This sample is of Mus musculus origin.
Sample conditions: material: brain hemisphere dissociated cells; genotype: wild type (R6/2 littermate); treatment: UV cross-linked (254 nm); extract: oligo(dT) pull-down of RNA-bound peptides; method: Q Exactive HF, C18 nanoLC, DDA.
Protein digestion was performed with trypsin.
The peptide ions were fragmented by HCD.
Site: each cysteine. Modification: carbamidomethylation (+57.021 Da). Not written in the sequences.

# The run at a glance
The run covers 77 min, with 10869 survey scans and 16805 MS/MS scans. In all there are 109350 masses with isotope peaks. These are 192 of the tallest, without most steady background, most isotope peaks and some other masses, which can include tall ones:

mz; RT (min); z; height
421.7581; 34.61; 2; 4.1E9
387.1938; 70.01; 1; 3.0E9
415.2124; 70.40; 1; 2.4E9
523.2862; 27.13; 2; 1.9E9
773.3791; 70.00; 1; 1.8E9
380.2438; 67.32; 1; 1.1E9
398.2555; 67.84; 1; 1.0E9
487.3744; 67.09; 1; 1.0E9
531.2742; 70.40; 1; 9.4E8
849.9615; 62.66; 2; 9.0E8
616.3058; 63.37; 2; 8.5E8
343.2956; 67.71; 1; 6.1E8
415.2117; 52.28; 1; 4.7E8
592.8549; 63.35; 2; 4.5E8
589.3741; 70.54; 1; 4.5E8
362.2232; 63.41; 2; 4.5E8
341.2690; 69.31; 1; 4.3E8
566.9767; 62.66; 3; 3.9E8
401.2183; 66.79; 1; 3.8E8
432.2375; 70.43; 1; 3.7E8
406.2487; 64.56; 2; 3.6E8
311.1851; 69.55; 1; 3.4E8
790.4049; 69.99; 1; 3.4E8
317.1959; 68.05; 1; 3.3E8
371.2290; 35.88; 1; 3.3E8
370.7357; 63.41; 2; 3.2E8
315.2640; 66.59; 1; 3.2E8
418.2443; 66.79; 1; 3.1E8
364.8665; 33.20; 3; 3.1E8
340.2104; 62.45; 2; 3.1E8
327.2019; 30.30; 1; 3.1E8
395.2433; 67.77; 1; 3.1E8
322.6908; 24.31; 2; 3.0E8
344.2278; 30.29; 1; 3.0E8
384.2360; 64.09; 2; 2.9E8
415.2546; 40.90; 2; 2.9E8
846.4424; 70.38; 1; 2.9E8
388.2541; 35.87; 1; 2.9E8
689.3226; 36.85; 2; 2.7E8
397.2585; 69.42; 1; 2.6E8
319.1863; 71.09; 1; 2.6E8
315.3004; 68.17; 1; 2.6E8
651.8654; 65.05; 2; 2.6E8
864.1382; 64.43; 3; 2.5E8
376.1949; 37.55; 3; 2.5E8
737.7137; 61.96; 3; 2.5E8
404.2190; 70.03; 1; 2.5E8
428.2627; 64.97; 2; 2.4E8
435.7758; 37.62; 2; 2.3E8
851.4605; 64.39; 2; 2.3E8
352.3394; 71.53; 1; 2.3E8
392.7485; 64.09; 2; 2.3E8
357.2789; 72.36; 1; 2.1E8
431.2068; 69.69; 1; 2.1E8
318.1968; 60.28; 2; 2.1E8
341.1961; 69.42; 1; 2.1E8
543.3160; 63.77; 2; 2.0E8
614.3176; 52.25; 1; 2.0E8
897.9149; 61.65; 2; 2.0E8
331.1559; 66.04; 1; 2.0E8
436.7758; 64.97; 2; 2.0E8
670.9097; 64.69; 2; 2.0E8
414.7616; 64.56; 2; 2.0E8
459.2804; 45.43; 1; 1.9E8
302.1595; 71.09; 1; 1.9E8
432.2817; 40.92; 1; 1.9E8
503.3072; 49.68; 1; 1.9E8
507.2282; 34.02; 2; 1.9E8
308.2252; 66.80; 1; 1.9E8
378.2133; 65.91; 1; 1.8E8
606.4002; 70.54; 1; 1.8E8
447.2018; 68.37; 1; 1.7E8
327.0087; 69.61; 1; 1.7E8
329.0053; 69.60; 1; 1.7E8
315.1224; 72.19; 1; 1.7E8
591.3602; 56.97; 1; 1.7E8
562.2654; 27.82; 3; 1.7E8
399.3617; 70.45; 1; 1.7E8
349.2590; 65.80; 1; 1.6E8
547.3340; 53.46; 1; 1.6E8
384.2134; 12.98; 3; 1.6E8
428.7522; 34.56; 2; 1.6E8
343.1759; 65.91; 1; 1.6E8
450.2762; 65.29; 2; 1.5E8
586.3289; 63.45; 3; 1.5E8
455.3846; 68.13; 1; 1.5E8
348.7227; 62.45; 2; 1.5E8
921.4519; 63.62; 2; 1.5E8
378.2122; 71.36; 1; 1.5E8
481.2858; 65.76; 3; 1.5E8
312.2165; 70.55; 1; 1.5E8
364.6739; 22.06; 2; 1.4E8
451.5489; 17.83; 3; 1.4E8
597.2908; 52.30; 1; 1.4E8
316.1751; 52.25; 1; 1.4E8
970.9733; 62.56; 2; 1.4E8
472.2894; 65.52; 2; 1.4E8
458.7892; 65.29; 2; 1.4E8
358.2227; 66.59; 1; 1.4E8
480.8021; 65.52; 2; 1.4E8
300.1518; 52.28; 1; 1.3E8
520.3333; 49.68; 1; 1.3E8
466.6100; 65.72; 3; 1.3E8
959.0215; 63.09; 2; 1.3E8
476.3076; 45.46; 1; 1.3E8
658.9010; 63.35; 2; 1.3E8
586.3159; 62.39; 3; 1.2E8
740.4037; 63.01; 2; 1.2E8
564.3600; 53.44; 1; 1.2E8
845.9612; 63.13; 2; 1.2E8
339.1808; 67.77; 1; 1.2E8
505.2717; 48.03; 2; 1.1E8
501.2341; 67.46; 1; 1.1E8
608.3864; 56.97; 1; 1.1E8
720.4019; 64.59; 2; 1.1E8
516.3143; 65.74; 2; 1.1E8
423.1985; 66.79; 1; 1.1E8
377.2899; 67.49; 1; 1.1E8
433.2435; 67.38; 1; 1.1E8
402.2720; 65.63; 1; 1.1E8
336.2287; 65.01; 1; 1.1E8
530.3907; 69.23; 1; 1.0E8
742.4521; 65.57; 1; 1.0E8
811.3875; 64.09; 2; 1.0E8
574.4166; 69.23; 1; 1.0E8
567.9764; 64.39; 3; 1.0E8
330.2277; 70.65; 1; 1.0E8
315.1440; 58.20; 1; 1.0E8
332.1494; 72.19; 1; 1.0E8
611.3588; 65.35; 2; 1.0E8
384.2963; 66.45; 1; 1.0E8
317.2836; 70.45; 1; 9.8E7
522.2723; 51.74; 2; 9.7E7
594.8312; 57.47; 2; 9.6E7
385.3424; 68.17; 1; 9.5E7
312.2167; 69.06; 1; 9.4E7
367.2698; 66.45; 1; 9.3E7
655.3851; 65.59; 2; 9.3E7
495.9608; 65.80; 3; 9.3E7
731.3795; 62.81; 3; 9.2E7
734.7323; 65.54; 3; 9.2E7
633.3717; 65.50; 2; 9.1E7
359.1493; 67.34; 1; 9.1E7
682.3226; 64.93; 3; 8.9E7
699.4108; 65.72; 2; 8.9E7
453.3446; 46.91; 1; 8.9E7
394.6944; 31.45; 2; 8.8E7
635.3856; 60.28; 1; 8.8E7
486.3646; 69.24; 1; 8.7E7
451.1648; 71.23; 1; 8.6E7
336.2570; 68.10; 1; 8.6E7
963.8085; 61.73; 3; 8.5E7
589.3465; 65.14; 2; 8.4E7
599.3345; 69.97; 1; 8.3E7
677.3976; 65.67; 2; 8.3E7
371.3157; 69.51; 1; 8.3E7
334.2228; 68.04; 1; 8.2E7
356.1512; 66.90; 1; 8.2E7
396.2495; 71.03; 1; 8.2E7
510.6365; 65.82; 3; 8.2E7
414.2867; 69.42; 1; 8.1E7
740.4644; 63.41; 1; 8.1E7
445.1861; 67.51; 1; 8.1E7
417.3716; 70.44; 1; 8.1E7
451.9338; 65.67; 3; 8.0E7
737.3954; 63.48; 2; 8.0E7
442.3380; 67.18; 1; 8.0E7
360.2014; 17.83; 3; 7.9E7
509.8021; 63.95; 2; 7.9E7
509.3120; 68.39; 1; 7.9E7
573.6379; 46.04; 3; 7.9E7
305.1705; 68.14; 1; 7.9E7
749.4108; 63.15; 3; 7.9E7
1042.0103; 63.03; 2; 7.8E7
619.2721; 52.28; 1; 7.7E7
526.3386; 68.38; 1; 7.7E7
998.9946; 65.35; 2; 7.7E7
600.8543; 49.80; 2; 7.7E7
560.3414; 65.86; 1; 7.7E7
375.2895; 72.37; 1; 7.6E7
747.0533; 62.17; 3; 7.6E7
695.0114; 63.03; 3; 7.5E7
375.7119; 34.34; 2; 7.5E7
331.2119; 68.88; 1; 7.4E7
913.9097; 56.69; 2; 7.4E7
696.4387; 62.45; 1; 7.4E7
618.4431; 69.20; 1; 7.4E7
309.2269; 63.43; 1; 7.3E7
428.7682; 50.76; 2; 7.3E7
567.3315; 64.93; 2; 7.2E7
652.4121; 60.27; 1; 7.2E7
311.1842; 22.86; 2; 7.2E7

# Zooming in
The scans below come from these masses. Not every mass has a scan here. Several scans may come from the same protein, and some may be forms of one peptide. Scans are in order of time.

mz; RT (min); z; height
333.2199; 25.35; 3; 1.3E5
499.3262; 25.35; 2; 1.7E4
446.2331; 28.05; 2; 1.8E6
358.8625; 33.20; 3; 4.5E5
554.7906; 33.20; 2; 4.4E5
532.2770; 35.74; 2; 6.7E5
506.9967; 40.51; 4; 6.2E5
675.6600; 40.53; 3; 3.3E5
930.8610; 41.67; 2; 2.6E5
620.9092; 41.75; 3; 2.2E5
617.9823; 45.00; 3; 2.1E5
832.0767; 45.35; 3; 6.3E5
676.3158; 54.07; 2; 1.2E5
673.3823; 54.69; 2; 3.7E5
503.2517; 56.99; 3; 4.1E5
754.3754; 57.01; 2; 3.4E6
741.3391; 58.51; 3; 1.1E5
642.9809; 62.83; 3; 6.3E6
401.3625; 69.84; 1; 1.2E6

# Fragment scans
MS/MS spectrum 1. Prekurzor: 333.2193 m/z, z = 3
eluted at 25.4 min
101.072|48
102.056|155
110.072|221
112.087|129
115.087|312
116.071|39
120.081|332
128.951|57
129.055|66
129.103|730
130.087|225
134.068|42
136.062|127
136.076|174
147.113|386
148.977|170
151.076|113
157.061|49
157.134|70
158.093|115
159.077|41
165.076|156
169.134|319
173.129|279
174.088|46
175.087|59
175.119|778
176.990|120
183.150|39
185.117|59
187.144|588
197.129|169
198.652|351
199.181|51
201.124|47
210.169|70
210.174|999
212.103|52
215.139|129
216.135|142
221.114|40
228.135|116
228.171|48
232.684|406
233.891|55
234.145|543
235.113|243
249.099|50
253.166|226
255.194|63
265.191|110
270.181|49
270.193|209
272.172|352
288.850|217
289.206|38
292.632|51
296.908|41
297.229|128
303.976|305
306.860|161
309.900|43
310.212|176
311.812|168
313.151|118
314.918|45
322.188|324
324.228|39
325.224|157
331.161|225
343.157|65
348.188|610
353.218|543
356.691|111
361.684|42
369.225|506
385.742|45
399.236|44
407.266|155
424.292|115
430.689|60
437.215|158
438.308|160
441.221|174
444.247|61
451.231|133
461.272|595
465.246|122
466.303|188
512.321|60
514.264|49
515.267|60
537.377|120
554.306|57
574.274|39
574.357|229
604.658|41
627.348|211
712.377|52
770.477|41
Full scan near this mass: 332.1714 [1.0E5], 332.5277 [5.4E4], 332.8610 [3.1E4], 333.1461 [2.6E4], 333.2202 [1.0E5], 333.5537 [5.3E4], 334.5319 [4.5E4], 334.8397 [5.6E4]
Ion assignments: {"y(1) +K": 147.113, "y(2) +S": 234.145, "y(3) +N": 348.188, "y(4) +L": 461.272, "y(5) +L": 574.357, "y(7) +PV": 770.477, "y(7)++": 385.742, "b(2) +VK": 228.171, "b(3) +P": 325.224, "b(4) +V": 424.292, "b(5) +L": 537.377, "y(1)-H2O": 129.103, "y(1)-NH3": 130.087, "y(2)-H2O": 216.135, "y(3)-NH3": 331.161, "y(4)-NH3": 444.247, "b(4)-NH3": 407.266, "a(3)": 297.229, "int. PVL": 310.212, "int. KPVL": 438.308}
Likeliest peptide: VKPVLLNSK, high
Protein: Epidermal growth factor receptor substrate 15 (Eps15, P42567)

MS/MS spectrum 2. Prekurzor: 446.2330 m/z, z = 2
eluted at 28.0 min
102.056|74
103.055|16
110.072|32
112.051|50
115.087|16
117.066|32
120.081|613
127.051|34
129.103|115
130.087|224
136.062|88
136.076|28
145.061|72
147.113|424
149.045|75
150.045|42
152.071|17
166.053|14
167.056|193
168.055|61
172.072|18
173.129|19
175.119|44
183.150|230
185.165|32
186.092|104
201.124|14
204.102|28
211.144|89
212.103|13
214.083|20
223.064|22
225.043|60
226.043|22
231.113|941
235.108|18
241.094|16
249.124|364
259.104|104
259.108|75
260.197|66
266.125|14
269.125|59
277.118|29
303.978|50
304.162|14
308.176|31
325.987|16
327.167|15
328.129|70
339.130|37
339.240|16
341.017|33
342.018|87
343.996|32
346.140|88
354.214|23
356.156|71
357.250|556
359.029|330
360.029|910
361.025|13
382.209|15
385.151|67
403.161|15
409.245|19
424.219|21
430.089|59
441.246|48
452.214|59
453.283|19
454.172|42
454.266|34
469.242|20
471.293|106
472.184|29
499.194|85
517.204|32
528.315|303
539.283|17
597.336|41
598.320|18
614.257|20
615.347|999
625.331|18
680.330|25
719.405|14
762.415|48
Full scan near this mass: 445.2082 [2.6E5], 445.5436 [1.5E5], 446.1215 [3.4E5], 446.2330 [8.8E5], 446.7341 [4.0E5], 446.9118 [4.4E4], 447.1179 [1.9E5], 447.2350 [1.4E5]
Ion assignments: {"y(1) +K": 147.113, "y(2) +I": 260.197, "y(3) +P": 357.250, "y(4) +N": 471.293, "y(5) +G": 528.315, "y(6) +S": 615.347, "y(6)++": 308.176, "y(7) +F": 762.415, "b(2) +EF": 277.118, "y(1)-H2O": 129.103, "y(1)-NH3": 130.087, "y(3)-H2O": 339.240, "y(4)-H2O": 453.283, "y(4)-NH3": 454.266, "y(6)-H2O": 597.336, "y(6)-NH3": 598.320, "b(2)-H2O": 259.108, "b(3)-H2O": 346.140, "b(4)-H2O": 403.161, "b(5)-H2O": 517.204, "b(6)-H2O": 614.257, "a(1)": 102.056, "a(2)": 249.124, "int. SG-CO": 117.066, "int. SG-H2O": 127.051, "int. SG": 145.061, "int. GN": 172.072, "int. PI-CO": 183.150, "int. PI": 211.144, "int. NP": 212.103, "int. FS": 235.108, "int. SGN-H2O": 241.094, "int. SGN": 259.104, "int. GNP": 269.125, "int. SGNP": 356.156, "int. GNPI": 382.209, "imm. F": 120.081}
Likeliest peptide: EFSGNPIK, high
Protein: RNA-binding protein FUS (Fus, P56959)

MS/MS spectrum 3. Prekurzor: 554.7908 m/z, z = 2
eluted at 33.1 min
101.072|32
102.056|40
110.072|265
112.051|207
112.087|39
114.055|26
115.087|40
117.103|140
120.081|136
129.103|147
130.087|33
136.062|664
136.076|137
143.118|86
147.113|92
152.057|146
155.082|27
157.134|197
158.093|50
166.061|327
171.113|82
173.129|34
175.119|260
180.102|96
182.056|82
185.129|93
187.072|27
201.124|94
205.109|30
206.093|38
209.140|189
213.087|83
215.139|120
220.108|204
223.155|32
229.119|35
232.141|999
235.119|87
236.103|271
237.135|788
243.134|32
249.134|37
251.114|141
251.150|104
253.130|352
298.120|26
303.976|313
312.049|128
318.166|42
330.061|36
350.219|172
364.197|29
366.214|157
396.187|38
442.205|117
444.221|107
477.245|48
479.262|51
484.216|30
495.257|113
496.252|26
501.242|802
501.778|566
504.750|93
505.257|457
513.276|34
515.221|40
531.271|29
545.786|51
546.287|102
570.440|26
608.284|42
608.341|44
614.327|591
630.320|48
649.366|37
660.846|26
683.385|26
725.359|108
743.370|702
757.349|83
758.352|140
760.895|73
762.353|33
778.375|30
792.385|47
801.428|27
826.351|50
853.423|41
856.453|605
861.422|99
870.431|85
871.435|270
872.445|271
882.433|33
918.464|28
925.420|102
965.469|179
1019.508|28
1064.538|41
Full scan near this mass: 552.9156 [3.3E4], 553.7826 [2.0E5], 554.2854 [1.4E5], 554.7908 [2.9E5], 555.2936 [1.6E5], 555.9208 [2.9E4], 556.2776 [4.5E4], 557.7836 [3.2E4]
Ion assignments: {"y(1) +R": 175.119, "y(2) +G": 232.141, "y(4) +PD": 444.221, "y(5) +G": 501.242, "y(6) +I": 614.327, "y(7) +E": 743.370, "y(8) +I": 856.453, "y(9)++ +H[Oxidation]": 505.257, "b(2) +VH[Oxidation]": 253.130, "b(3) +I": 366.214, "b(4) +E": 495.257, "b(5) +I": 608.341, "y(1)-NH3": 158.093, "y(5)-NH3": 484.216, "y(7)-H2O": 725.359, "y(9)-H2O++": 496.252, "b(2)-H2O": 235.119, "b(4)-H2O": 477.245, "precursor-H2O++": 545.786, "int. IG-CO": 143.118, "int. GP": 155.082, "int. IG": 171.113, "int. PD": 213.087, "int. IE-CO": 215.139, "int. IE": 243.134, "int. H[Oxidation]IE": 396.187, "imm. E": 102.056, "imm. H": 110.072, "imm. R-NH3": 112.087}
Likeliest peptide: VH[Oxidation]IEIGPDGR, medium
Protein: Heterogeneous nuclear ribonucleoprotein H (Hnrnph1, O35737) (or a close relative), if the peptide is right

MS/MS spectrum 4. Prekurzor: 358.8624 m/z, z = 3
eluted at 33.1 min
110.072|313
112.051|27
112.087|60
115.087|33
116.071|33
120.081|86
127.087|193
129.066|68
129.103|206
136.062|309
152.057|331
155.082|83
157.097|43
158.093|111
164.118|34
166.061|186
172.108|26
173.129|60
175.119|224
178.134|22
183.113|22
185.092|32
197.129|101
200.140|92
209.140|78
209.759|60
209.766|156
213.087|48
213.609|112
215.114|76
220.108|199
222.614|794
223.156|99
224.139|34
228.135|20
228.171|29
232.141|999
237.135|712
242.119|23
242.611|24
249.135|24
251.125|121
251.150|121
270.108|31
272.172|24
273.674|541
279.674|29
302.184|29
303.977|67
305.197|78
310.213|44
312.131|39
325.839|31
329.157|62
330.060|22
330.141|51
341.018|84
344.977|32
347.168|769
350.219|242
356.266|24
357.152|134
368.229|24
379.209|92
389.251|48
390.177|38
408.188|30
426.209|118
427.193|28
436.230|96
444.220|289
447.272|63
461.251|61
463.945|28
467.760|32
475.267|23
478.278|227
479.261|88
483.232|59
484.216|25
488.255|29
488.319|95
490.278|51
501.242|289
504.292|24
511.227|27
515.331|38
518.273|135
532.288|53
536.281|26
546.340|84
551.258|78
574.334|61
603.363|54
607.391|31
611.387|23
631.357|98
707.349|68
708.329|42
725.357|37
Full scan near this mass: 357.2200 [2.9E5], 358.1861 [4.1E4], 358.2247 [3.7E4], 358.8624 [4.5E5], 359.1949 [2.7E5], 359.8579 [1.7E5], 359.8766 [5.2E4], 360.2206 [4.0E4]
Ion assignments: {"y(1) +R": 175.119, "y(2) +G": 232.141, "y(3) +D": 347.168, "y(4) +P": 444.220, "y(4)++": 222.614, "y(5) +G": 501.242, "y(5)++": 251.125, "y(7) +E[Dehydrated]I": 725.357, "y(9)++ +HI": 488.255, "y(9)+++": 325.839, "b(2) +VH": 237.135, "b(3) +I": 350.219, "b(4) +E[Dehydrated]": 461.251, "b(5) +I": 574.334, "b(6) +G": 631.357, "y(1)-NH3": 158.093, "y(2)-NH3": 215.114, "y(3)-H2O": 329.157, "y(3)-NH3": 330.141, "y(4)-H2O": 426.209, "y(4)-NH3": 427.193, "y(4)-H2O++": 213.609, "y(5)-H2O": 483.232, "y(5)-NH3": 484.216, "y(5)-H2O++": 242.119, "y(5)-NH3++": 242.611, "y(7)-H2O": 707.349, "y(7)-NH3": 708.329, "a(2)": 209.140, "a(5)": 546.340, "a(6)": 603.363, "int. GP-CO": 127.087, "int. GP": 155.082, "int. PD-CO": 185.092, "int. PD": 213.087, "int. HI-CO": 223.156, "int. HI": 251.150, "int. GPD": 270.108, "int. HIE[Dehydrated]I": 475.267, "imm. H": 110.072, "imm. R-NH3": 112.087}
Likeliest peptide: VHIE[Dehydrated]IGPDGR, medium
Protein: Heterogeneous nuclear ribonucleoprotein H (Hnrnph1, O35737) (or a close relative), if the peptide is right

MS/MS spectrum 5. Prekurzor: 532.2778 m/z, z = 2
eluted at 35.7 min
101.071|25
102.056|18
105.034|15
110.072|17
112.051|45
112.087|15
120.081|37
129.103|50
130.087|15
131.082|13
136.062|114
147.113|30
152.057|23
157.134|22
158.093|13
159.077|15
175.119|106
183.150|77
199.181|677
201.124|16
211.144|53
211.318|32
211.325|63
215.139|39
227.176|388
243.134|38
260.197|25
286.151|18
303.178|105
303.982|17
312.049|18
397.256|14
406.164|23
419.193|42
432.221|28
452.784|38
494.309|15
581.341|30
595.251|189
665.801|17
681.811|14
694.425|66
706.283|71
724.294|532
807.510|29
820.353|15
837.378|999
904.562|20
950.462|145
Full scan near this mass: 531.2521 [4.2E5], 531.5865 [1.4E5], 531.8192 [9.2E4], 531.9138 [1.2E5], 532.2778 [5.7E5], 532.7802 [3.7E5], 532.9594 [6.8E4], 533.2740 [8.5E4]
Ion assignments: {"y(1) +R": 175.119, "y(2) +Q": 303.178, "y(3) +E": 432.221, "y(4) +M[Dioxidation]": 595.251, "y(5) +E": 724.294, "y(6) +I": 837.378, "y(6)++": 419.193, "y(7) +L": 950.462, "b(2) +LL": 227.176, "y(1)-NH3": 158.093, "y(2)-NH3": 286.151, "y(5)-H2O": 706.283, "y(6)-NH3": 820.353, "a(2)": 199.181, "int. IE-CO": 215.139, "int. IE": 243.134, "int. IEM[Dioxidation]": 406.164, "imm. Q": 101.071, "imm. E": 102.056, "imm. R-NH3": 112.087}
Likeliest peptide: LLIEM[Dioxidation]EQR, fairly high
Protein: Creatine kinase B-type (Ckb, Q04447)

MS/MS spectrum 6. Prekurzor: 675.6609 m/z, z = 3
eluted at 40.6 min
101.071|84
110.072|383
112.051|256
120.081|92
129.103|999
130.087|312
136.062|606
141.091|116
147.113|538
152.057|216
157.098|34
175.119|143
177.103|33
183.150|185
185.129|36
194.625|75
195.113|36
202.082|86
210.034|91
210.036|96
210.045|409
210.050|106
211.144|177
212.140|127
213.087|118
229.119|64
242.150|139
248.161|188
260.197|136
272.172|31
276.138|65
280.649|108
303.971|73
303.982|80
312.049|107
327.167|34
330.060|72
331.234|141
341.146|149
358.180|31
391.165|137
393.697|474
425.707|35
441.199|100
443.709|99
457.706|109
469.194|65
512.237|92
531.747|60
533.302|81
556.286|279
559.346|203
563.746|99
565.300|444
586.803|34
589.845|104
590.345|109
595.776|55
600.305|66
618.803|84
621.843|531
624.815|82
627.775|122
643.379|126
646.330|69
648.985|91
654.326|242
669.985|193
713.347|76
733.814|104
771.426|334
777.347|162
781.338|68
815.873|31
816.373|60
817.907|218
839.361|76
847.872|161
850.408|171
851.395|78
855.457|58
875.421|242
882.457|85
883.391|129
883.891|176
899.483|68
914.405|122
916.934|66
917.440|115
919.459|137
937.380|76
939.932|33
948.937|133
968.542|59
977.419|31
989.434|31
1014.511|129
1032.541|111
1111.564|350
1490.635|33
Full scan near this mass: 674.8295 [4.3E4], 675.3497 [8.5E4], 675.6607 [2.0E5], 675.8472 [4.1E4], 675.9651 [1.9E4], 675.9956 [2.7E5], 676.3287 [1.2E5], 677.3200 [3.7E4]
Ion assignments: {"y(1) +K": 147.113, "y(2) +I": 260.197, "y(3) +A": 331.234, "y(5) +LD": 559.346, "y(7) +PD": 771.426, "y(8) +Q": 899.483, "y(9) +D": 1014.511, "y(10) +P": 1111.564, "y(10)++": 556.286, "y(11)++ +H": 624.815, "y(15)++": 817.907, "y(16)++ +N[Deamidated]": 875.421, "y(17)++ +M[Oxidation]": 948.937, "b(2) +KM[Oxidation]": 276.138, "b(3) +N[Deamidated]": 391.165, "b(7)": 777.347, "b(8) +H": 914.405, "b(8)++": 457.706, "b(10)++ +PD": 563.746, "b(11)++ +Q": 627.775, "b(13)++ +PD": 733.814, "b(15)++ +LD": 847.872, "b(16)++ +A": 883.391, "b(17)++ +I": 939.932, "y(1)-H2O": 129.103, "y(1)-NH3": 130.087, "y(8)-NH3": 882.457, "y(17)-CH4SO++": 916.934, "b(2)-CH4SO": 212.140, "b(3)-CH4SO": 327.167, "b(7)-CH4SO": 713.347, "b(8)-CH4SO": 850.408, "b(15)-NH3++": 839.361, "precursor-CH4SO+++": 654.326, "precursor-NH3+++": 669.985, "int. PDQ": 341.146, "int. PDLD": 441.199, "int. PDLDA": 512.237, "imm. Q": 101.071, "imm. H": 110.072, "b(16)++ M+1": 883.891, "y(17)-CH4SO++ M+1": 917.440}
Likeliest peptide: KM[Oxidation]N[Deamidated]GTLDHPDQPDLDAIK, high
Protein: Isoform 4 of CUGBP Elav-like family member 1 (Celf1, P28659-4)

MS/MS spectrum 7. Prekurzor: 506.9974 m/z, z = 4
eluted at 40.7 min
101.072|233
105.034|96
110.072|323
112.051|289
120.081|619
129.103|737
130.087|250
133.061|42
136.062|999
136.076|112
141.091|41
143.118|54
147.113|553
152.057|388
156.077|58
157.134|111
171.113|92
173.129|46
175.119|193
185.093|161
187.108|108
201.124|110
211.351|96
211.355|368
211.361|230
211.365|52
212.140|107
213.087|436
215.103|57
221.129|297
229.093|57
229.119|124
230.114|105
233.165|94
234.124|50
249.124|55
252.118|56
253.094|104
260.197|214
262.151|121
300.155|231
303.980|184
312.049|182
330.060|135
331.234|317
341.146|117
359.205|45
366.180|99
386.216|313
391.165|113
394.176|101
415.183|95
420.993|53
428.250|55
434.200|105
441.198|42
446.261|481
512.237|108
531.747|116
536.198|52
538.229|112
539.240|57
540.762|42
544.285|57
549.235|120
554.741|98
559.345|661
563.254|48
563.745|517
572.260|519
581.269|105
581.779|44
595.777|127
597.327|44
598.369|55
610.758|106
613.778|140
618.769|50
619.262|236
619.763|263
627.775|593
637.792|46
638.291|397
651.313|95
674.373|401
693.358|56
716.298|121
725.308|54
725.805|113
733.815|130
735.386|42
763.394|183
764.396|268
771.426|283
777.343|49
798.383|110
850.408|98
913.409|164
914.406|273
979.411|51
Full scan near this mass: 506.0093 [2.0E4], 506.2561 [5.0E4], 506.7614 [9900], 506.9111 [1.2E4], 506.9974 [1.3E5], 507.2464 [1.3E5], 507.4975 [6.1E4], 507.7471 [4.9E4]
The same neutral mass as scan 6, in a different charge state and at about the same time. The peaks in common include that scan's b(10)++, b(11)++, b(13)++, y(1), y(2), y(3), y(5) and y(7).
Ion assignments: {"y(1) +K": 147.113, "y(2) +I": 260.197, "y(3) +A": 331.234, "y(4) +D": 446.261, "y(5) +L": 559.345, "y(6) +D": 674.373, "y(7) +P": 771.426, "y(7)++": 386.216, "b(3) +KM[Oxidation]N[Deamidated]": 391.165, "b(5) +GT": 549.235, "b(7) +LD": 777.343, "b(8) +H": 914.406, "b(10)++ +PD": 563.745, "b(11)++ +Q": 627.775, "b(13)++ +PD": 733.815, "y(1)-H2O": 129.103, "y(1)-NH3": 130.087, "y(4)-H2O": 428.250, "b(2)-CH4SO": 212.140, "b(8)-CH4SO": 850.408, "b(10)-H2O++": 554.741, "b(11)-H2O++": 618.769, "b(11)-NH3++": 619.262, "b(13)-NH3++": 725.308, "int. LDA": 300.155, "int. PDQ": 341.146, "int. LDH": 366.180, "int. DLDA": 415.183, "int. PDLD": 441.198, "int. PDLDA": 512.237, "imm. Q": 101.072, "imm. H": 110.072, "b(11)-NH3++ M+1": 619.763}
Likeliest peptide: KM[Oxidation]N[Deamidated]GTLDHPDQPDLDAIK, high
Protein: Isoform 4 of CUGBP Elav-like family member 1 (Celf1, P28659-4)

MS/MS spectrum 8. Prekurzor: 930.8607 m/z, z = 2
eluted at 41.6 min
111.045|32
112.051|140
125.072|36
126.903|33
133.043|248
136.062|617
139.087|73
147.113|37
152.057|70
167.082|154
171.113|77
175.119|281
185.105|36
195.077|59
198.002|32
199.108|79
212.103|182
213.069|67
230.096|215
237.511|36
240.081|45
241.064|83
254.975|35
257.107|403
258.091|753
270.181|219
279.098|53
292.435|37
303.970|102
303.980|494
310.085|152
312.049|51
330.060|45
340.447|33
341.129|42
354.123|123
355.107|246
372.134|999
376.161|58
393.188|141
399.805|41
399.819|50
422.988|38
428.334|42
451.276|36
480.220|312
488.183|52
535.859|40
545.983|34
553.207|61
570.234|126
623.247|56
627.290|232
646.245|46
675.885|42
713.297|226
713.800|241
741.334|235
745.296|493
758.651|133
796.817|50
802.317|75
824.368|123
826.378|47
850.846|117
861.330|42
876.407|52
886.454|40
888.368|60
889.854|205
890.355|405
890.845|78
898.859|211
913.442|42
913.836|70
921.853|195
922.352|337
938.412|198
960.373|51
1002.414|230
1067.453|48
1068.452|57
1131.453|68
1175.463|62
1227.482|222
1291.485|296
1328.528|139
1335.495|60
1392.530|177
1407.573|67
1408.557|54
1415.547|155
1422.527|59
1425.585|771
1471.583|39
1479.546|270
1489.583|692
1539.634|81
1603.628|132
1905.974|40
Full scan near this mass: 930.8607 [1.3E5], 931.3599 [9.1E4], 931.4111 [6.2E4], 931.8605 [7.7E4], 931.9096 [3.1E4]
Ion assignments: {"y(1) +R": 175.119, "y(2) +W[Dioxidation]": 393.188, "y(3) +S": 480.220, "y(4) +F": 627.290, "y(5) +N": 741.334, "y(6) +M[Oxidation]": 888.368, "y(7) +N": 1002.414, "y(8) +E": 1131.453, "y(9) +C": 1291.485, "y(9)++": 646.245, "y(10) +T": 1392.530, "y(11) +P": 1489.583, "y(11)++": 745.296, "y(12) +N": 1603.628, "y(12)++": 802.317, "y(13)++ +P": 850.846, "b(2) +CP": 258.091, "b(3) +N": 372.134, "b(5) +PT": 570.234, "y(2)-NH3": 376.161, "y(6)-CH4SO": 824.368, "y(7)-CH4SO": 938.412, "y(8)-CH4SO": 1067.453, "y(9)-CH4SO": 1227.482, "y(10)-CH4SO": 1328.528, "y(11)-CH4SO": 1425.585, "y(11)-H2O": 1471.583, "y(11)-CH4SO++": 713.297, "y(12)-CH4SO": 1539.634, "b(2)-H2O": 240.081, "b(3)-H2O": 354.123, "b(3)-NH3": 355.107, "b(5)-NH3": 553.207, "a(1)": 133.043, "a(2)": 230.096, "precursor-CH4SO++": 898.859, "precursor-H2O++": 921.853, "precursor-NH3++": 922.352, "int. PT-CO": 171.113, "int. PT": 199.108, "int. PN": 212.103, "int. PTCE": 488.183, "y(11)-CH4SO++ M+1": 713.800, "y(8)-CH4SO M+1": 1068.452}
Likeliest peptide: CPNPTCENM[Oxidation]NFSW[Dioxidation]R, fairly high
Protein: RNA-binding protein FUS (Fus, P56959)

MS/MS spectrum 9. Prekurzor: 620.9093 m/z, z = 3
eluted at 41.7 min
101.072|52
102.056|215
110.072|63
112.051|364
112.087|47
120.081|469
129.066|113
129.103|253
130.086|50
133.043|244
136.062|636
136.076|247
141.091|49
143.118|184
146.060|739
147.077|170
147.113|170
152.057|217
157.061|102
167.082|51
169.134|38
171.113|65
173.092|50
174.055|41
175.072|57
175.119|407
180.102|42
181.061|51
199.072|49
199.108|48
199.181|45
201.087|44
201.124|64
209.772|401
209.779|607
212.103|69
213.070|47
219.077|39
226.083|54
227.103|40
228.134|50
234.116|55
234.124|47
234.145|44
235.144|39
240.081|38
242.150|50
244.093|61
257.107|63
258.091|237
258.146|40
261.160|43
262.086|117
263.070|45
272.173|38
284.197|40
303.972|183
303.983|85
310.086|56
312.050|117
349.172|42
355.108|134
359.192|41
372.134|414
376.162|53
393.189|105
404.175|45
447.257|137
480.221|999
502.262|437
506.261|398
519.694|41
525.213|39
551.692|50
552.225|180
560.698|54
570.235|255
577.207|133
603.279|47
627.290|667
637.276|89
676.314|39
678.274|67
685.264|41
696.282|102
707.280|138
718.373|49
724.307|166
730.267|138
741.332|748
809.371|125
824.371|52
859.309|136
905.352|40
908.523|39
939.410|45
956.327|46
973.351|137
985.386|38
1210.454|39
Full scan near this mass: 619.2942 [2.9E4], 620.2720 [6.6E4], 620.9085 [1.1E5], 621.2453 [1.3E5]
The same neutral mass as scan 8, at another charge and at about the same time. Recurring here: scan 8's b(2), b(3), b(5), y(1), y(2), y(3), y(4) and y(5).
Ion assignments: {"y(1) +R": 175.119, "y(2) +W[Dioxidation]": 393.189, "y(3) +S": 480.221, "y(4) +F": 627.290, "y(5) +N": 741.332, "b(2) +CP": 258.091, "b(3) +N": 372.134, "b(5) +PT": 570.235, "b(6) +C": 730.267, "b(7) +E": 859.309, "b(8) +N": 973.351, "y(2)-NH3": 376.162, "y(5)-NH3": 724.307, "y(6)-CH4SO": 824.371, "y(7)-NH3": 985.386, "b(2)-H2O": 240.081, "b(3)-NH3": 355.108, "b(5)-H2O": 552.225, "b(8)-NH3": 956.327, "a(1)": 133.043, "imm. E": 102.056, "imm. R-NH3": 112.087, "imm. F": 120.081}
Likeliest peptide: CPNPTCENM[Oxidation]NFSW[Dioxidation]R, fairly high
Protein: RNA-binding protein FUS (Fus, P56959)

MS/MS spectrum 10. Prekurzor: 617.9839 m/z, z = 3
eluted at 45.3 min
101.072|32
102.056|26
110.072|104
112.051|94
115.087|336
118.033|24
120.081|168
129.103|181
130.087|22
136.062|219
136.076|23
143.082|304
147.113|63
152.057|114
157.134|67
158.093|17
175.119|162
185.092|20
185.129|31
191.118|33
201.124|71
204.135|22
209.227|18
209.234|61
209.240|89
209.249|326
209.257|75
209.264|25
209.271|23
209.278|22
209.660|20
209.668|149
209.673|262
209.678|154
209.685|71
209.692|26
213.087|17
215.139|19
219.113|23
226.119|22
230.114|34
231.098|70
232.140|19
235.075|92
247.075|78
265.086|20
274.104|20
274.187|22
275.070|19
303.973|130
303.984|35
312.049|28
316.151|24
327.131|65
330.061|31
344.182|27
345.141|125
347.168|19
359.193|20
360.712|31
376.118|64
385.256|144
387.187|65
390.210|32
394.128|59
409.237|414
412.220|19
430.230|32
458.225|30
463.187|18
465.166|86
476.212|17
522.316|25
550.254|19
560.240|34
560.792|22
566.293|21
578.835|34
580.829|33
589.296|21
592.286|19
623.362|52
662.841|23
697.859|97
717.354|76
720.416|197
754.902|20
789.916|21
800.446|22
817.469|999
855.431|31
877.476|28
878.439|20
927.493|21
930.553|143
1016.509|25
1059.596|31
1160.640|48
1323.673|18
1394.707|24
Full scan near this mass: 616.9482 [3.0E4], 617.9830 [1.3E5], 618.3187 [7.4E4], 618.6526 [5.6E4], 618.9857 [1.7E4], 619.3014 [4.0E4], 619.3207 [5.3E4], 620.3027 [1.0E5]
Ion assignments: {"y(1) +R": 175.119, "y(3) +PI": 385.256, "y(4) +H": 522.316, "y(5) +T": 623.362, "y(6) +P": 720.416, "y(6)++": 360.712, "y(7) +P": 817.469, "y(7)++": 409.237, "y(8) +L": 930.553, "y(9) +E": 1059.596, "y(10) +T": 1160.640, "y(10)++": 580.829, "y(11) +M[Dioxidation]": 1323.673, "y(12) +A": 1394.707, "y(12)++": 697.859, "y(15)++ +SDI": 855.431, "b(2) +AA": 143.082, "b(3) +S": 230.114, "b(4) +D": 345.141, "b(5) +I": 458.225, "y(1)-NH3": 158.093, "y(7)-NH3": 800.446, "b(4)-H2O": 327.131, "a(2)": 115.087, "a(5)": 430.230, "int. IA-CO": 157.134, "int. IA": 185.129, "int. TE-H2O": 213.087, "int. TE": 231.098, "int. AM[Dioxidation]": 235.075, "int. M[Dioxidation]T-H2O": 247.075, "int. M[Dioxidation]T": 265.086, "int. ASD": 274.104, "int. SDI": 316.151, "int. TEL": 344.182, "int. M[Dioxidation]TE-H2O": 376.118, "int. ASDI": 387.187, "int. M[Dioxidation]TE": 394.128, "int. DIAM[Dioxidation]": 463.187, "int. AM[Dioxidation]TE": 465.166, "imm. E": 102.056, "imm. H": 110.072}
Likeliest peptide: AASDIAM[Dioxidation]TELPPTHPIR, fairly high
Protein: 14-3-3 protein epsilon (Ywhae, P62259)

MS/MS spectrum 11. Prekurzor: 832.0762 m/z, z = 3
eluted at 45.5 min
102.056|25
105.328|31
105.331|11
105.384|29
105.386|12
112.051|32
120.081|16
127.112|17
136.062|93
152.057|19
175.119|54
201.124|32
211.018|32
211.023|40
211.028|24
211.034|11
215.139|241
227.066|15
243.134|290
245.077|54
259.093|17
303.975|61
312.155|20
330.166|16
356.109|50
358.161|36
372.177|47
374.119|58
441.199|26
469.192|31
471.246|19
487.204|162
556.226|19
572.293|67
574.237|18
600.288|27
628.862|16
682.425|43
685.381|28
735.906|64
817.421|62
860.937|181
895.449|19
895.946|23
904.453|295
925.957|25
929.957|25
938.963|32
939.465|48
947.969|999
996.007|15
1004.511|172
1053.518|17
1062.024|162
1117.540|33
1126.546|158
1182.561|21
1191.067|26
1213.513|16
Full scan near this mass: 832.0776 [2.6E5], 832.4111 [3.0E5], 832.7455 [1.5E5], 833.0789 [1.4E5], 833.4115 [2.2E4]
Ion assignments: {"y(1) +R": 175.119, "y(6)": 682.425, "y(13)++": 685.381, "y(14)++ +T": 735.906, "y(15)++ +M[Dioxidation]": 817.421, "y(16)++ +S": 860.937, "y(17)++ +S": 904.453, "y(18)++ +S": 947.969, "y(19)++ +I": 1004.511, "y(20)++ +D": 1062.024, "y(21)++ +E": 1126.546, "y(22)++ +E": 1191.067, "b(2) +LE": 243.134, "b(3) +E": 372.177, "b(4) +D": 487.204, "b(5) +I": 600.288, "y(17)-H2O++": 895.449, "y(17)-NH3++": 895.946, "y(18)-H2O++": 938.963, "y(18)-NH3++": 939.465, "y(20)-NH3++": 1053.518, "y(21)-H2O++": 1117.540, "y(22)-NH3++": 1182.561, "b(4)-H2O": 469.192, "a(2)": 215.139, "a(5)": 572.293, "int. IS": 201.124, "int. ED-H2O": 227.066, "int. ED": 245.077, "int. EE": 259.093, "int. EED-H2O": 356.109, "int. EDI": 358.161, "int. EED": 374.119, "imm. E": 102.056}
Likeliest peptide: LEEDISSSM[Dioxidation]TNSTAASRPPVTLR, fairly high
Protein: Poly(rC)-binding protein 2 (Pcbp2, Q61990)

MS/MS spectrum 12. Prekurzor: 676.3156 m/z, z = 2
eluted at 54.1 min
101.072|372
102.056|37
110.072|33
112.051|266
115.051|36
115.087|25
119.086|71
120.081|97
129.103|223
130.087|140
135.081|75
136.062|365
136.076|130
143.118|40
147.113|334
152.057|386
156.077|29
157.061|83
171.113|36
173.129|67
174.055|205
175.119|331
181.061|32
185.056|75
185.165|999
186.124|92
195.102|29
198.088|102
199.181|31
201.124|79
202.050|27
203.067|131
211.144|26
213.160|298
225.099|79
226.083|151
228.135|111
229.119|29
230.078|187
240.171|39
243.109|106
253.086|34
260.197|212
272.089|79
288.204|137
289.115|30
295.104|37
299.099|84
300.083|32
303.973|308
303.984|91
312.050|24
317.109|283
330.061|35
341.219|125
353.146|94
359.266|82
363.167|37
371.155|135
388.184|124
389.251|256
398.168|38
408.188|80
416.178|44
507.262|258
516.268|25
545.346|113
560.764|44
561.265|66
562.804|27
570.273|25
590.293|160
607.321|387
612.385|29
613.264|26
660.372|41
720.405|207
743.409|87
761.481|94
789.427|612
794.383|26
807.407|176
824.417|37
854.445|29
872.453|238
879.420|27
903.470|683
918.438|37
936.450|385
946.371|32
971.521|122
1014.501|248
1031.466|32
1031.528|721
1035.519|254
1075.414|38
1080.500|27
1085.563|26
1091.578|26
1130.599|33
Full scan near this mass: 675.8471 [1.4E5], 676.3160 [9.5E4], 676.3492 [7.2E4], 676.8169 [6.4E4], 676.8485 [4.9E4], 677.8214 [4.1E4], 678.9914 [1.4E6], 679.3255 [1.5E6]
Ion assignments: {"y(1) +K": 147.113, "y(2) +L": 260.197, "y(3) +V": 359.266, "y(4) +W": 545.346, "y(5) +D": 660.372, "y(6) +M[Oxidation]": 807.407, "y(7) +E": 936.450, "y(8) +V": 1035.519, "b(2) +SN[Deamidated]": 203.067, "b(3) +N": 317.109, "b(4) +V": 416.178, "y(1)-H2O": 129.103, "y(1)-NH3": 130.087, "y(6)-CH4SO": 743.409, "y(7)-CH4SO": 872.453, "y(7)-H2O": 918.438, "y(8)-CH4SO": 971.521, "y(9)-CH4SO": 1085.563, "b(2)-H2O": 185.056, "b(3)-H2O": 299.099, "b(3)-NH3": 300.083, "b(4)-H2O": 398.168, "b(9)-NH3": 1075.414, "a(3)": 289.115, "a(4)": 388.184, "imm. E": 102.056}
Likeliest peptide: SN[Deamidated]NVEM[Oxidation]DWVLK, high
Protein: Heterogeneous nuclear ribonucleoprotein H (Hnrnph1, O35737)

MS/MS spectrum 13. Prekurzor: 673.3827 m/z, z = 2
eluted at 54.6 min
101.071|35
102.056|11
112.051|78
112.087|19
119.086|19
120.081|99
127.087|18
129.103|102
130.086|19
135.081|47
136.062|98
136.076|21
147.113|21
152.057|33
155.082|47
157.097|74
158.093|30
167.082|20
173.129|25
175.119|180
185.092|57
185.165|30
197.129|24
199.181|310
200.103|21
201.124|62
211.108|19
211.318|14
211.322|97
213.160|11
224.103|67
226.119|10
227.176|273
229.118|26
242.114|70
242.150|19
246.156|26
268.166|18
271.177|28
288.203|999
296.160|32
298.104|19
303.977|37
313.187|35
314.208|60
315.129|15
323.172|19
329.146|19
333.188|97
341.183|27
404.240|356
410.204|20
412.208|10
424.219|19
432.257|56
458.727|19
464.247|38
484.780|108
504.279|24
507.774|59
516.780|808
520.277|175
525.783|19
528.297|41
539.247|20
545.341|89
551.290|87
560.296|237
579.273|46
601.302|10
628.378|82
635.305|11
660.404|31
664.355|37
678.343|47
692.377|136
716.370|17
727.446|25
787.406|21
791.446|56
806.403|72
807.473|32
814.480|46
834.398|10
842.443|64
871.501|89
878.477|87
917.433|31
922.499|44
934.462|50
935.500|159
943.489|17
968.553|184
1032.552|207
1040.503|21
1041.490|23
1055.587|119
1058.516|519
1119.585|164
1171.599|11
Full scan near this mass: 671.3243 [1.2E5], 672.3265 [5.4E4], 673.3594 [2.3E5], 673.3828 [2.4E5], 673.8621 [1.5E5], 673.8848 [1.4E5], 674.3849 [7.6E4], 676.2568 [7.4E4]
Ion assignments: {"y(1) +R": 175.119, "y(2) +A": 246.156, "y(3) +S": 333.188, "y(4) +V": 432.257, "y(5) +L": 545.341, "y(6) +M[Oxidation]": 692.377, "y(7) +V": 791.446, "y(8) +S": 878.477, "y(9) +G": 935.500, "y(10) +P": 1032.552, "y(10)++": 516.780, "y(11) +S": 1119.585, "y(11)++": 560.296, "b(2) +LL": 227.176, "b(3) +S": 314.208, "y(1)-NH3": 158.093, "y(6)-CH4SO": 628.378, "y(7)-CH4SO": 727.446, "y(8)-CH4SO": 814.480, "y(9)-CH4SO": 871.501, "y(10)-CH4SO": 968.553, "y(10)-CH4SO++": 484.780, "y(10)-H2O++": 507.774, "y(11)-CH4SO": 1055.587, "y(11)-CH4SO++": 528.297, "y(11)-H2O++": 551.290, "a(2)": 199.181, "int. SPG-H2O": 224.103, "int. SPG": 242.114, "int. SPGS": 329.146, "int. PGSV": 341.183, "int. PGSVM[Oxidation]L": 601.302, "imm. R-NH3": 112.087}
Likeliest peptide: LLSPGSVM[Oxidation]LVSAR, high
Protein: Sepiapterin reductase (Spr, Q64105)

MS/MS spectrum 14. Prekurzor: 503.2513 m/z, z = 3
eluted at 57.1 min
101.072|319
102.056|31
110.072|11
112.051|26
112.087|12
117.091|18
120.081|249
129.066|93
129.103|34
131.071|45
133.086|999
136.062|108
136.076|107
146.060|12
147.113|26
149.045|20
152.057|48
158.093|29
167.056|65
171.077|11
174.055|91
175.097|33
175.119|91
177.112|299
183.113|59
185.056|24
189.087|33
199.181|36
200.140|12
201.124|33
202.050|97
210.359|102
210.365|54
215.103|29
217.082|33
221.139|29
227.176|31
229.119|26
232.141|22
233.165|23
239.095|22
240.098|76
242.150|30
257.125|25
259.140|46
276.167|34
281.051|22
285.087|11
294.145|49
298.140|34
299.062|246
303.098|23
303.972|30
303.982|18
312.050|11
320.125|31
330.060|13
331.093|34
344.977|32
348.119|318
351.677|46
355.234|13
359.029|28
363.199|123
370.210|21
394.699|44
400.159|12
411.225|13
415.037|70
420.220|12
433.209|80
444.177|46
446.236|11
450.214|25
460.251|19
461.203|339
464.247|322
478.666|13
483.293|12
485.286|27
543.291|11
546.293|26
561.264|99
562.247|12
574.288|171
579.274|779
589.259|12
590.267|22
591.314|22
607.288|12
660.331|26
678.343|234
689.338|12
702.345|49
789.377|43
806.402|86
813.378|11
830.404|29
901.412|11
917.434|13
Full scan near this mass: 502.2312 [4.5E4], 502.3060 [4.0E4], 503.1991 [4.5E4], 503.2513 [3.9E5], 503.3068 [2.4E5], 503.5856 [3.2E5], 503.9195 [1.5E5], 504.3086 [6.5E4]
Ion assignments: {"y(1) +R": 175.119, "y(2) +T": 276.167, "y(3) +S": 363.199, "y(4) +T": 464.247, "y(5) +D": 579.274, "y(6) +V": 678.343, "y(7) +Q": 806.402, "b(2) +W[Dioxidation]E": 348.119, "b(3) +L": 461.203, "b(4) +L": 574.288, "b(5) +Q": 702.345, "b(6) +Q": 830.404, "y(1)-NH3": 158.093, "y(2)-NH3": 259.140, "y(4)-H2O": 446.236, "y(5)-H2O": 561.264, "y(5)-NH3": 562.247, "y(6)-H2O": 660.331, "y(7)-NH3": 789.377, "y(7)-H2O++": 394.699, "y(8)-NH3": 917.434, "b(6)-NH3": 813.378, "a(2)": 320.125, "a(3)": 433.209, "a(4)": 546.293, "int. TS-H2O": 171.077, "int. TS": 189.087, "int. LL-CO": 199.181, "int. VD": 215.103, "int. DT": 217.082, "int. LL": 227.176, "int. LQ": 242.150, "int. QQ": 257.125, "int. LLQ": 355.234, "int. LQQ": 370.210, "int. LLQQ": 483.293, "imm. Q": 101.072, "imm. E": 102.056, "imm. R-NH3": 112.087}
Likeliest peptide: W[Dioxidation]ELLQQVDTSTR, fairly high
Protein: Keratin, type II cytoskeletal 1 (KRT1, P04264, Homo sapiens) (or a close relative), a common contaminant

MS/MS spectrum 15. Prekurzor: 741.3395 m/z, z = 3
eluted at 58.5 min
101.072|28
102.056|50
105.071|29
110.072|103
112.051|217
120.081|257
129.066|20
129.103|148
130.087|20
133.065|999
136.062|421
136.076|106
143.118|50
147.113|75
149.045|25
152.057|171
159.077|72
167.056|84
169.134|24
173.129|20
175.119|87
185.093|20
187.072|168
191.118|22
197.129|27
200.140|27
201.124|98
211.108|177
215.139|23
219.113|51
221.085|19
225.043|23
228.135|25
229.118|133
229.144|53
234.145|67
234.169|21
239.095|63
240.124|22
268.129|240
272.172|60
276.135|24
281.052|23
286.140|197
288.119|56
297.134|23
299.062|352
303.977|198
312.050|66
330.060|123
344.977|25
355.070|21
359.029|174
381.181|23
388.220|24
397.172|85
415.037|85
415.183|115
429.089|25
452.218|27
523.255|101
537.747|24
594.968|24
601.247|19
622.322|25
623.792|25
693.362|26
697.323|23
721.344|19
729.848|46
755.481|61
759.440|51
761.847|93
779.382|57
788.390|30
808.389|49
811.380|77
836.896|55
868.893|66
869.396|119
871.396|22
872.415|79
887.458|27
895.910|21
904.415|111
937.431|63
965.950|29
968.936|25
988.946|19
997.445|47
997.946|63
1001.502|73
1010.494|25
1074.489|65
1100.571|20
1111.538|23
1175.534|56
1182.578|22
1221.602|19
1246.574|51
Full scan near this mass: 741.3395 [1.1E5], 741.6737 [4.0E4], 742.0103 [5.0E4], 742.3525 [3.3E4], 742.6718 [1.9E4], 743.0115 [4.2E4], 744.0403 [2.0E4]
Ion assignments: {"y(1) +K": 147.113, "y(2) +S": 234.145, "y(3) +M[Oxidation]": 381.181, "y(4) +A": 452.218, "y(5) +A": 523.255, "y(6) +V": 622.322, "y(7) +A": 693.362, "y(8) +D": 808.389, "y(9) +E": 937.431, "y(10) +H": 1074.489, "y(10)++": 537.747, "y(11) +T": 1175.534, "y(12) +A": 1246.574, "y(12)++": 623.792, "y(13)++ +F": 697.323, "y(14)++ +E": 761.847, "y(15)++ +V": 811.380, "y(16)++ +D": 868.893, "y(17)++ +A": 904.415, "y(18)++ +E": 968.936, "y(19)++ +G": 997.445, "b(2) +[Formyl]-VT": 229.118, "b(3) +G": 286.140, "b(4) +E": 415.183, "b(6) +AD": 601.247, "y(1)-H2O": 129.103, "y(1)-NH3": 130.087, "y(4)-CH4SO": 388.220, "y(10)-CH4SO": 1010.494, "y(11)-CH4SO": 1111.538, "y(12)-CH4SO": 1182.578, "y(14)-CH4SO++": 729.848, "y(15)-CH4SO++": 779.382, "y(16)-CH4SO++": 836.896, "y(17)-CH4SO++": 872.415, "b(2)-H2O": 211.108, "b(3)-H2O": 268.129, "b(4)-H2O": 397.172, "a(2)": 201.124, "int. TGE": 288.119, "imm. E": 102.056, "imm. H": 110.072, "imm. F": 120.081, "y(16)++ M+1": 869.396, "y(19)++ M+1": 997.946}
Likeliest peptide: [Formyl]-VTGEADVEFATHEDAVAAM[Oxidation]SK, fairly high
Protein: Heterogeneous nuclear ribonucleoprotein H (Hnrnph1, O35737)

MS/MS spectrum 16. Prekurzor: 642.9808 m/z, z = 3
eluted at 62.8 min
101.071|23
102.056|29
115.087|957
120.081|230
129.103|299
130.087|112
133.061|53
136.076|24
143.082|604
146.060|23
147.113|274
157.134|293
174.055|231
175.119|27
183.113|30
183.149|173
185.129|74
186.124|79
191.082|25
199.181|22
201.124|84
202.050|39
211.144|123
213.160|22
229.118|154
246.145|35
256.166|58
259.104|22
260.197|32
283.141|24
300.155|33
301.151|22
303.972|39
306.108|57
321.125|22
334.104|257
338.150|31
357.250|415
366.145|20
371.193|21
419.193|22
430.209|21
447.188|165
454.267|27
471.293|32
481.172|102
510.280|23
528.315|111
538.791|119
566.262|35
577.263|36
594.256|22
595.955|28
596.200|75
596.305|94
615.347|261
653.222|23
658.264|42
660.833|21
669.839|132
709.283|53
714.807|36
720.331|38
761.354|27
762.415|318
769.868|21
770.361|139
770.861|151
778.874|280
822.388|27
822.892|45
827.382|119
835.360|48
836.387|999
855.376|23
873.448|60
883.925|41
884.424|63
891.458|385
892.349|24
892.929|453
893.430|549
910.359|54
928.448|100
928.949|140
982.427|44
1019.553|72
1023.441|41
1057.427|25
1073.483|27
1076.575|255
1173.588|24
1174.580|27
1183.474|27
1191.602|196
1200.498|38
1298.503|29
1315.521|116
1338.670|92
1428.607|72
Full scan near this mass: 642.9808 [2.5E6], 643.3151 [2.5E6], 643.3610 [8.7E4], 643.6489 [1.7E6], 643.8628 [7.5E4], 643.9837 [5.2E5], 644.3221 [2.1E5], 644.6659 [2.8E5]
Compared with scan 2, the neutral mass is about 1035.47 Da heavier. Shared peaks include scan 2's y(1), y(2), y(3), y(4), y(5), y(6) and y(7).
Ion assignments: {"y(1) +K": 147.113, "y(2) +I": 260.197, "y(3) +P": 357.250, "y(4) +N": 471.293, "y(5) +G": 528.315, "y(6) +S": 615.347, "y(7) +F": 762.415, "y(8) +E": 891.458, "y(9) +K": 1019.553, "y(9)++": 510.280, "y(10) +G": 1076.575, "y(10)++": 538.791, "y(11) +D": 1191.602, "y(11)++": 596.305, "y(12) +F": 1338.670, "y(12)++": 669.839, "y(13)++ +W[Dioxidation]": 778.874, "y(14)++ +D": 836.387, "y(15)++ +I": 892.929, "y(16)++ +A": 928.448, "b(2) +AA": 143.082, "b(3) +I": 256.166, "b(4) +D": 371.193, "y(1)-H2O": 129.103, "y(1)-NH3": 130.087, "y(4)-NH3": 454.267, "y(8)-H2O": 873.448, "y(11)-H2O": 1173.588, "y(11)-NH3": 1174.580, "y(12)-H2O++": 660.833, "y(13)-H2O++": 769.868, "y(13)-NH3++": 770.361, "y(14)-H2O++": 827.382, "y(15)-H2O++": 883.925, "y(15)-NH3++": 884.424, "a(2)": 115.087, "int. AI-CO": 157.134, "int. PI-CO": 183.149, "int. AI": 185.129, "int. GK": 186.124, "int. ID-CO": 201.124, "int. PI": 211.144, "int. ID": 229.118, "int. SGN": 259.104, "int. AID": 300.155, "int. DGK": 301.151, "int. DW[Dioxidation]-CO": 306.108, "int. DW[Dioxidation]": 334.104, "int. W[Dioxidation]F-CO": 338.150, "int. W[Dioxidation]F": 366.145, "int. IDW[Dioxidation]": 447.188, "int. DW[Dioxidation]F": 481.172, "int. IDW[Dioxidation]F": 594.256, "int. DW[Dioxidation]FD": 596.200, "imm. E": 102.056, "imm. F": 120.081, "y(13)-NH3++ M+1": 770.861, "y(15)++ M+1": 893.430, "y(16)++ M+1": 928.949}
Likeliest peptide: AAIDW[Dioxidation]FDGKEFSGNPIK, fairly high
Protein: RNA-binding protein FUS (Fus, P56959)

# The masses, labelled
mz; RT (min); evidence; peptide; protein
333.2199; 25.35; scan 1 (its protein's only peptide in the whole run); VKPVLLNSK; Eps15 (rests on one peptide)
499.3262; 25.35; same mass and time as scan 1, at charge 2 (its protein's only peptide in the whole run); VKPVLLNSK; Eps15 (rests on one peptide)
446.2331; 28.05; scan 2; EFSGNPIK; Fus
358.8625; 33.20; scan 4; VHIE[Dehydrated]IGPDGR (uncertain); Hnrnph1 (or a close relative), if the peptide is right
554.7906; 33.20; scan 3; VH[Oxidation]IEIGPDGR (uncertain); Hnrnph1 (or a close relative), if the peptide is right
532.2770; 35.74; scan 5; LLIEM[Dioxidation]EQR; Ckb
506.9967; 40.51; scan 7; KM[Oxidation]N[Deamidated]GTLDHPDQPDLDAIK; Celf1
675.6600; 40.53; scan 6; KM[Oxidation]N[Deamidated]GTLDHPDQPDLDAIK; Celf1
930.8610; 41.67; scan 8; CPNPTCENM[Oxidation]NFSW[Dioxidation]R; Fus
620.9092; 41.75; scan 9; CPNPTCENM[Oxidation]NFSW[Dioxidation]R; Fus
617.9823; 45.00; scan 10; AASDIAM[Dioxidation]TELPPTHPIR; Ywhae
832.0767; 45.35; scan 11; LEEDISSSM[Dioxidation]TNSTAASRPPVTLR; Pcbp2
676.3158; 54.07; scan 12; SN[Deamidated]NVEM[Oxidation]DWVLK; Hnrnph1
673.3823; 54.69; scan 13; LLSPGSVM[Oxidation]LVSAR; Spr
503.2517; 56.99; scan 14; W[Dioxidation]ELLQQVDTSTR; KRT1 of Homo sapiens (or a close relative), a contaminant
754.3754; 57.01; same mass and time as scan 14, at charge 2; W[Dioxidation]ELLQQVDTSTR; KRT1 of Homo sapiens (or a close relative), a contaminant
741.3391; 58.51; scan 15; [Formyl]-VTGEADVEFATHEDAVAAM[Oxidation]SK; Hnrnph1
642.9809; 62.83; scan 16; AAIDW[Dioxidation]FDGKEFSGNPIK; Fus
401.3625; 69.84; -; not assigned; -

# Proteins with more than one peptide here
- Scans 2, 8, 9 and 16: 3 peptides of RNA-binding protein FUS (Fus, P56959). These scans cover residues 342-358 and 421-434 of its 518 residues.
- Scans 12 and 15: 2 peptides of Heterogeneous nuclear ribonucleoprotein H (Hnrnph1, O35737). These scans cover residues 88-98 and 327-347 of its 449 residues. Scans 3 and 4 may belong here too.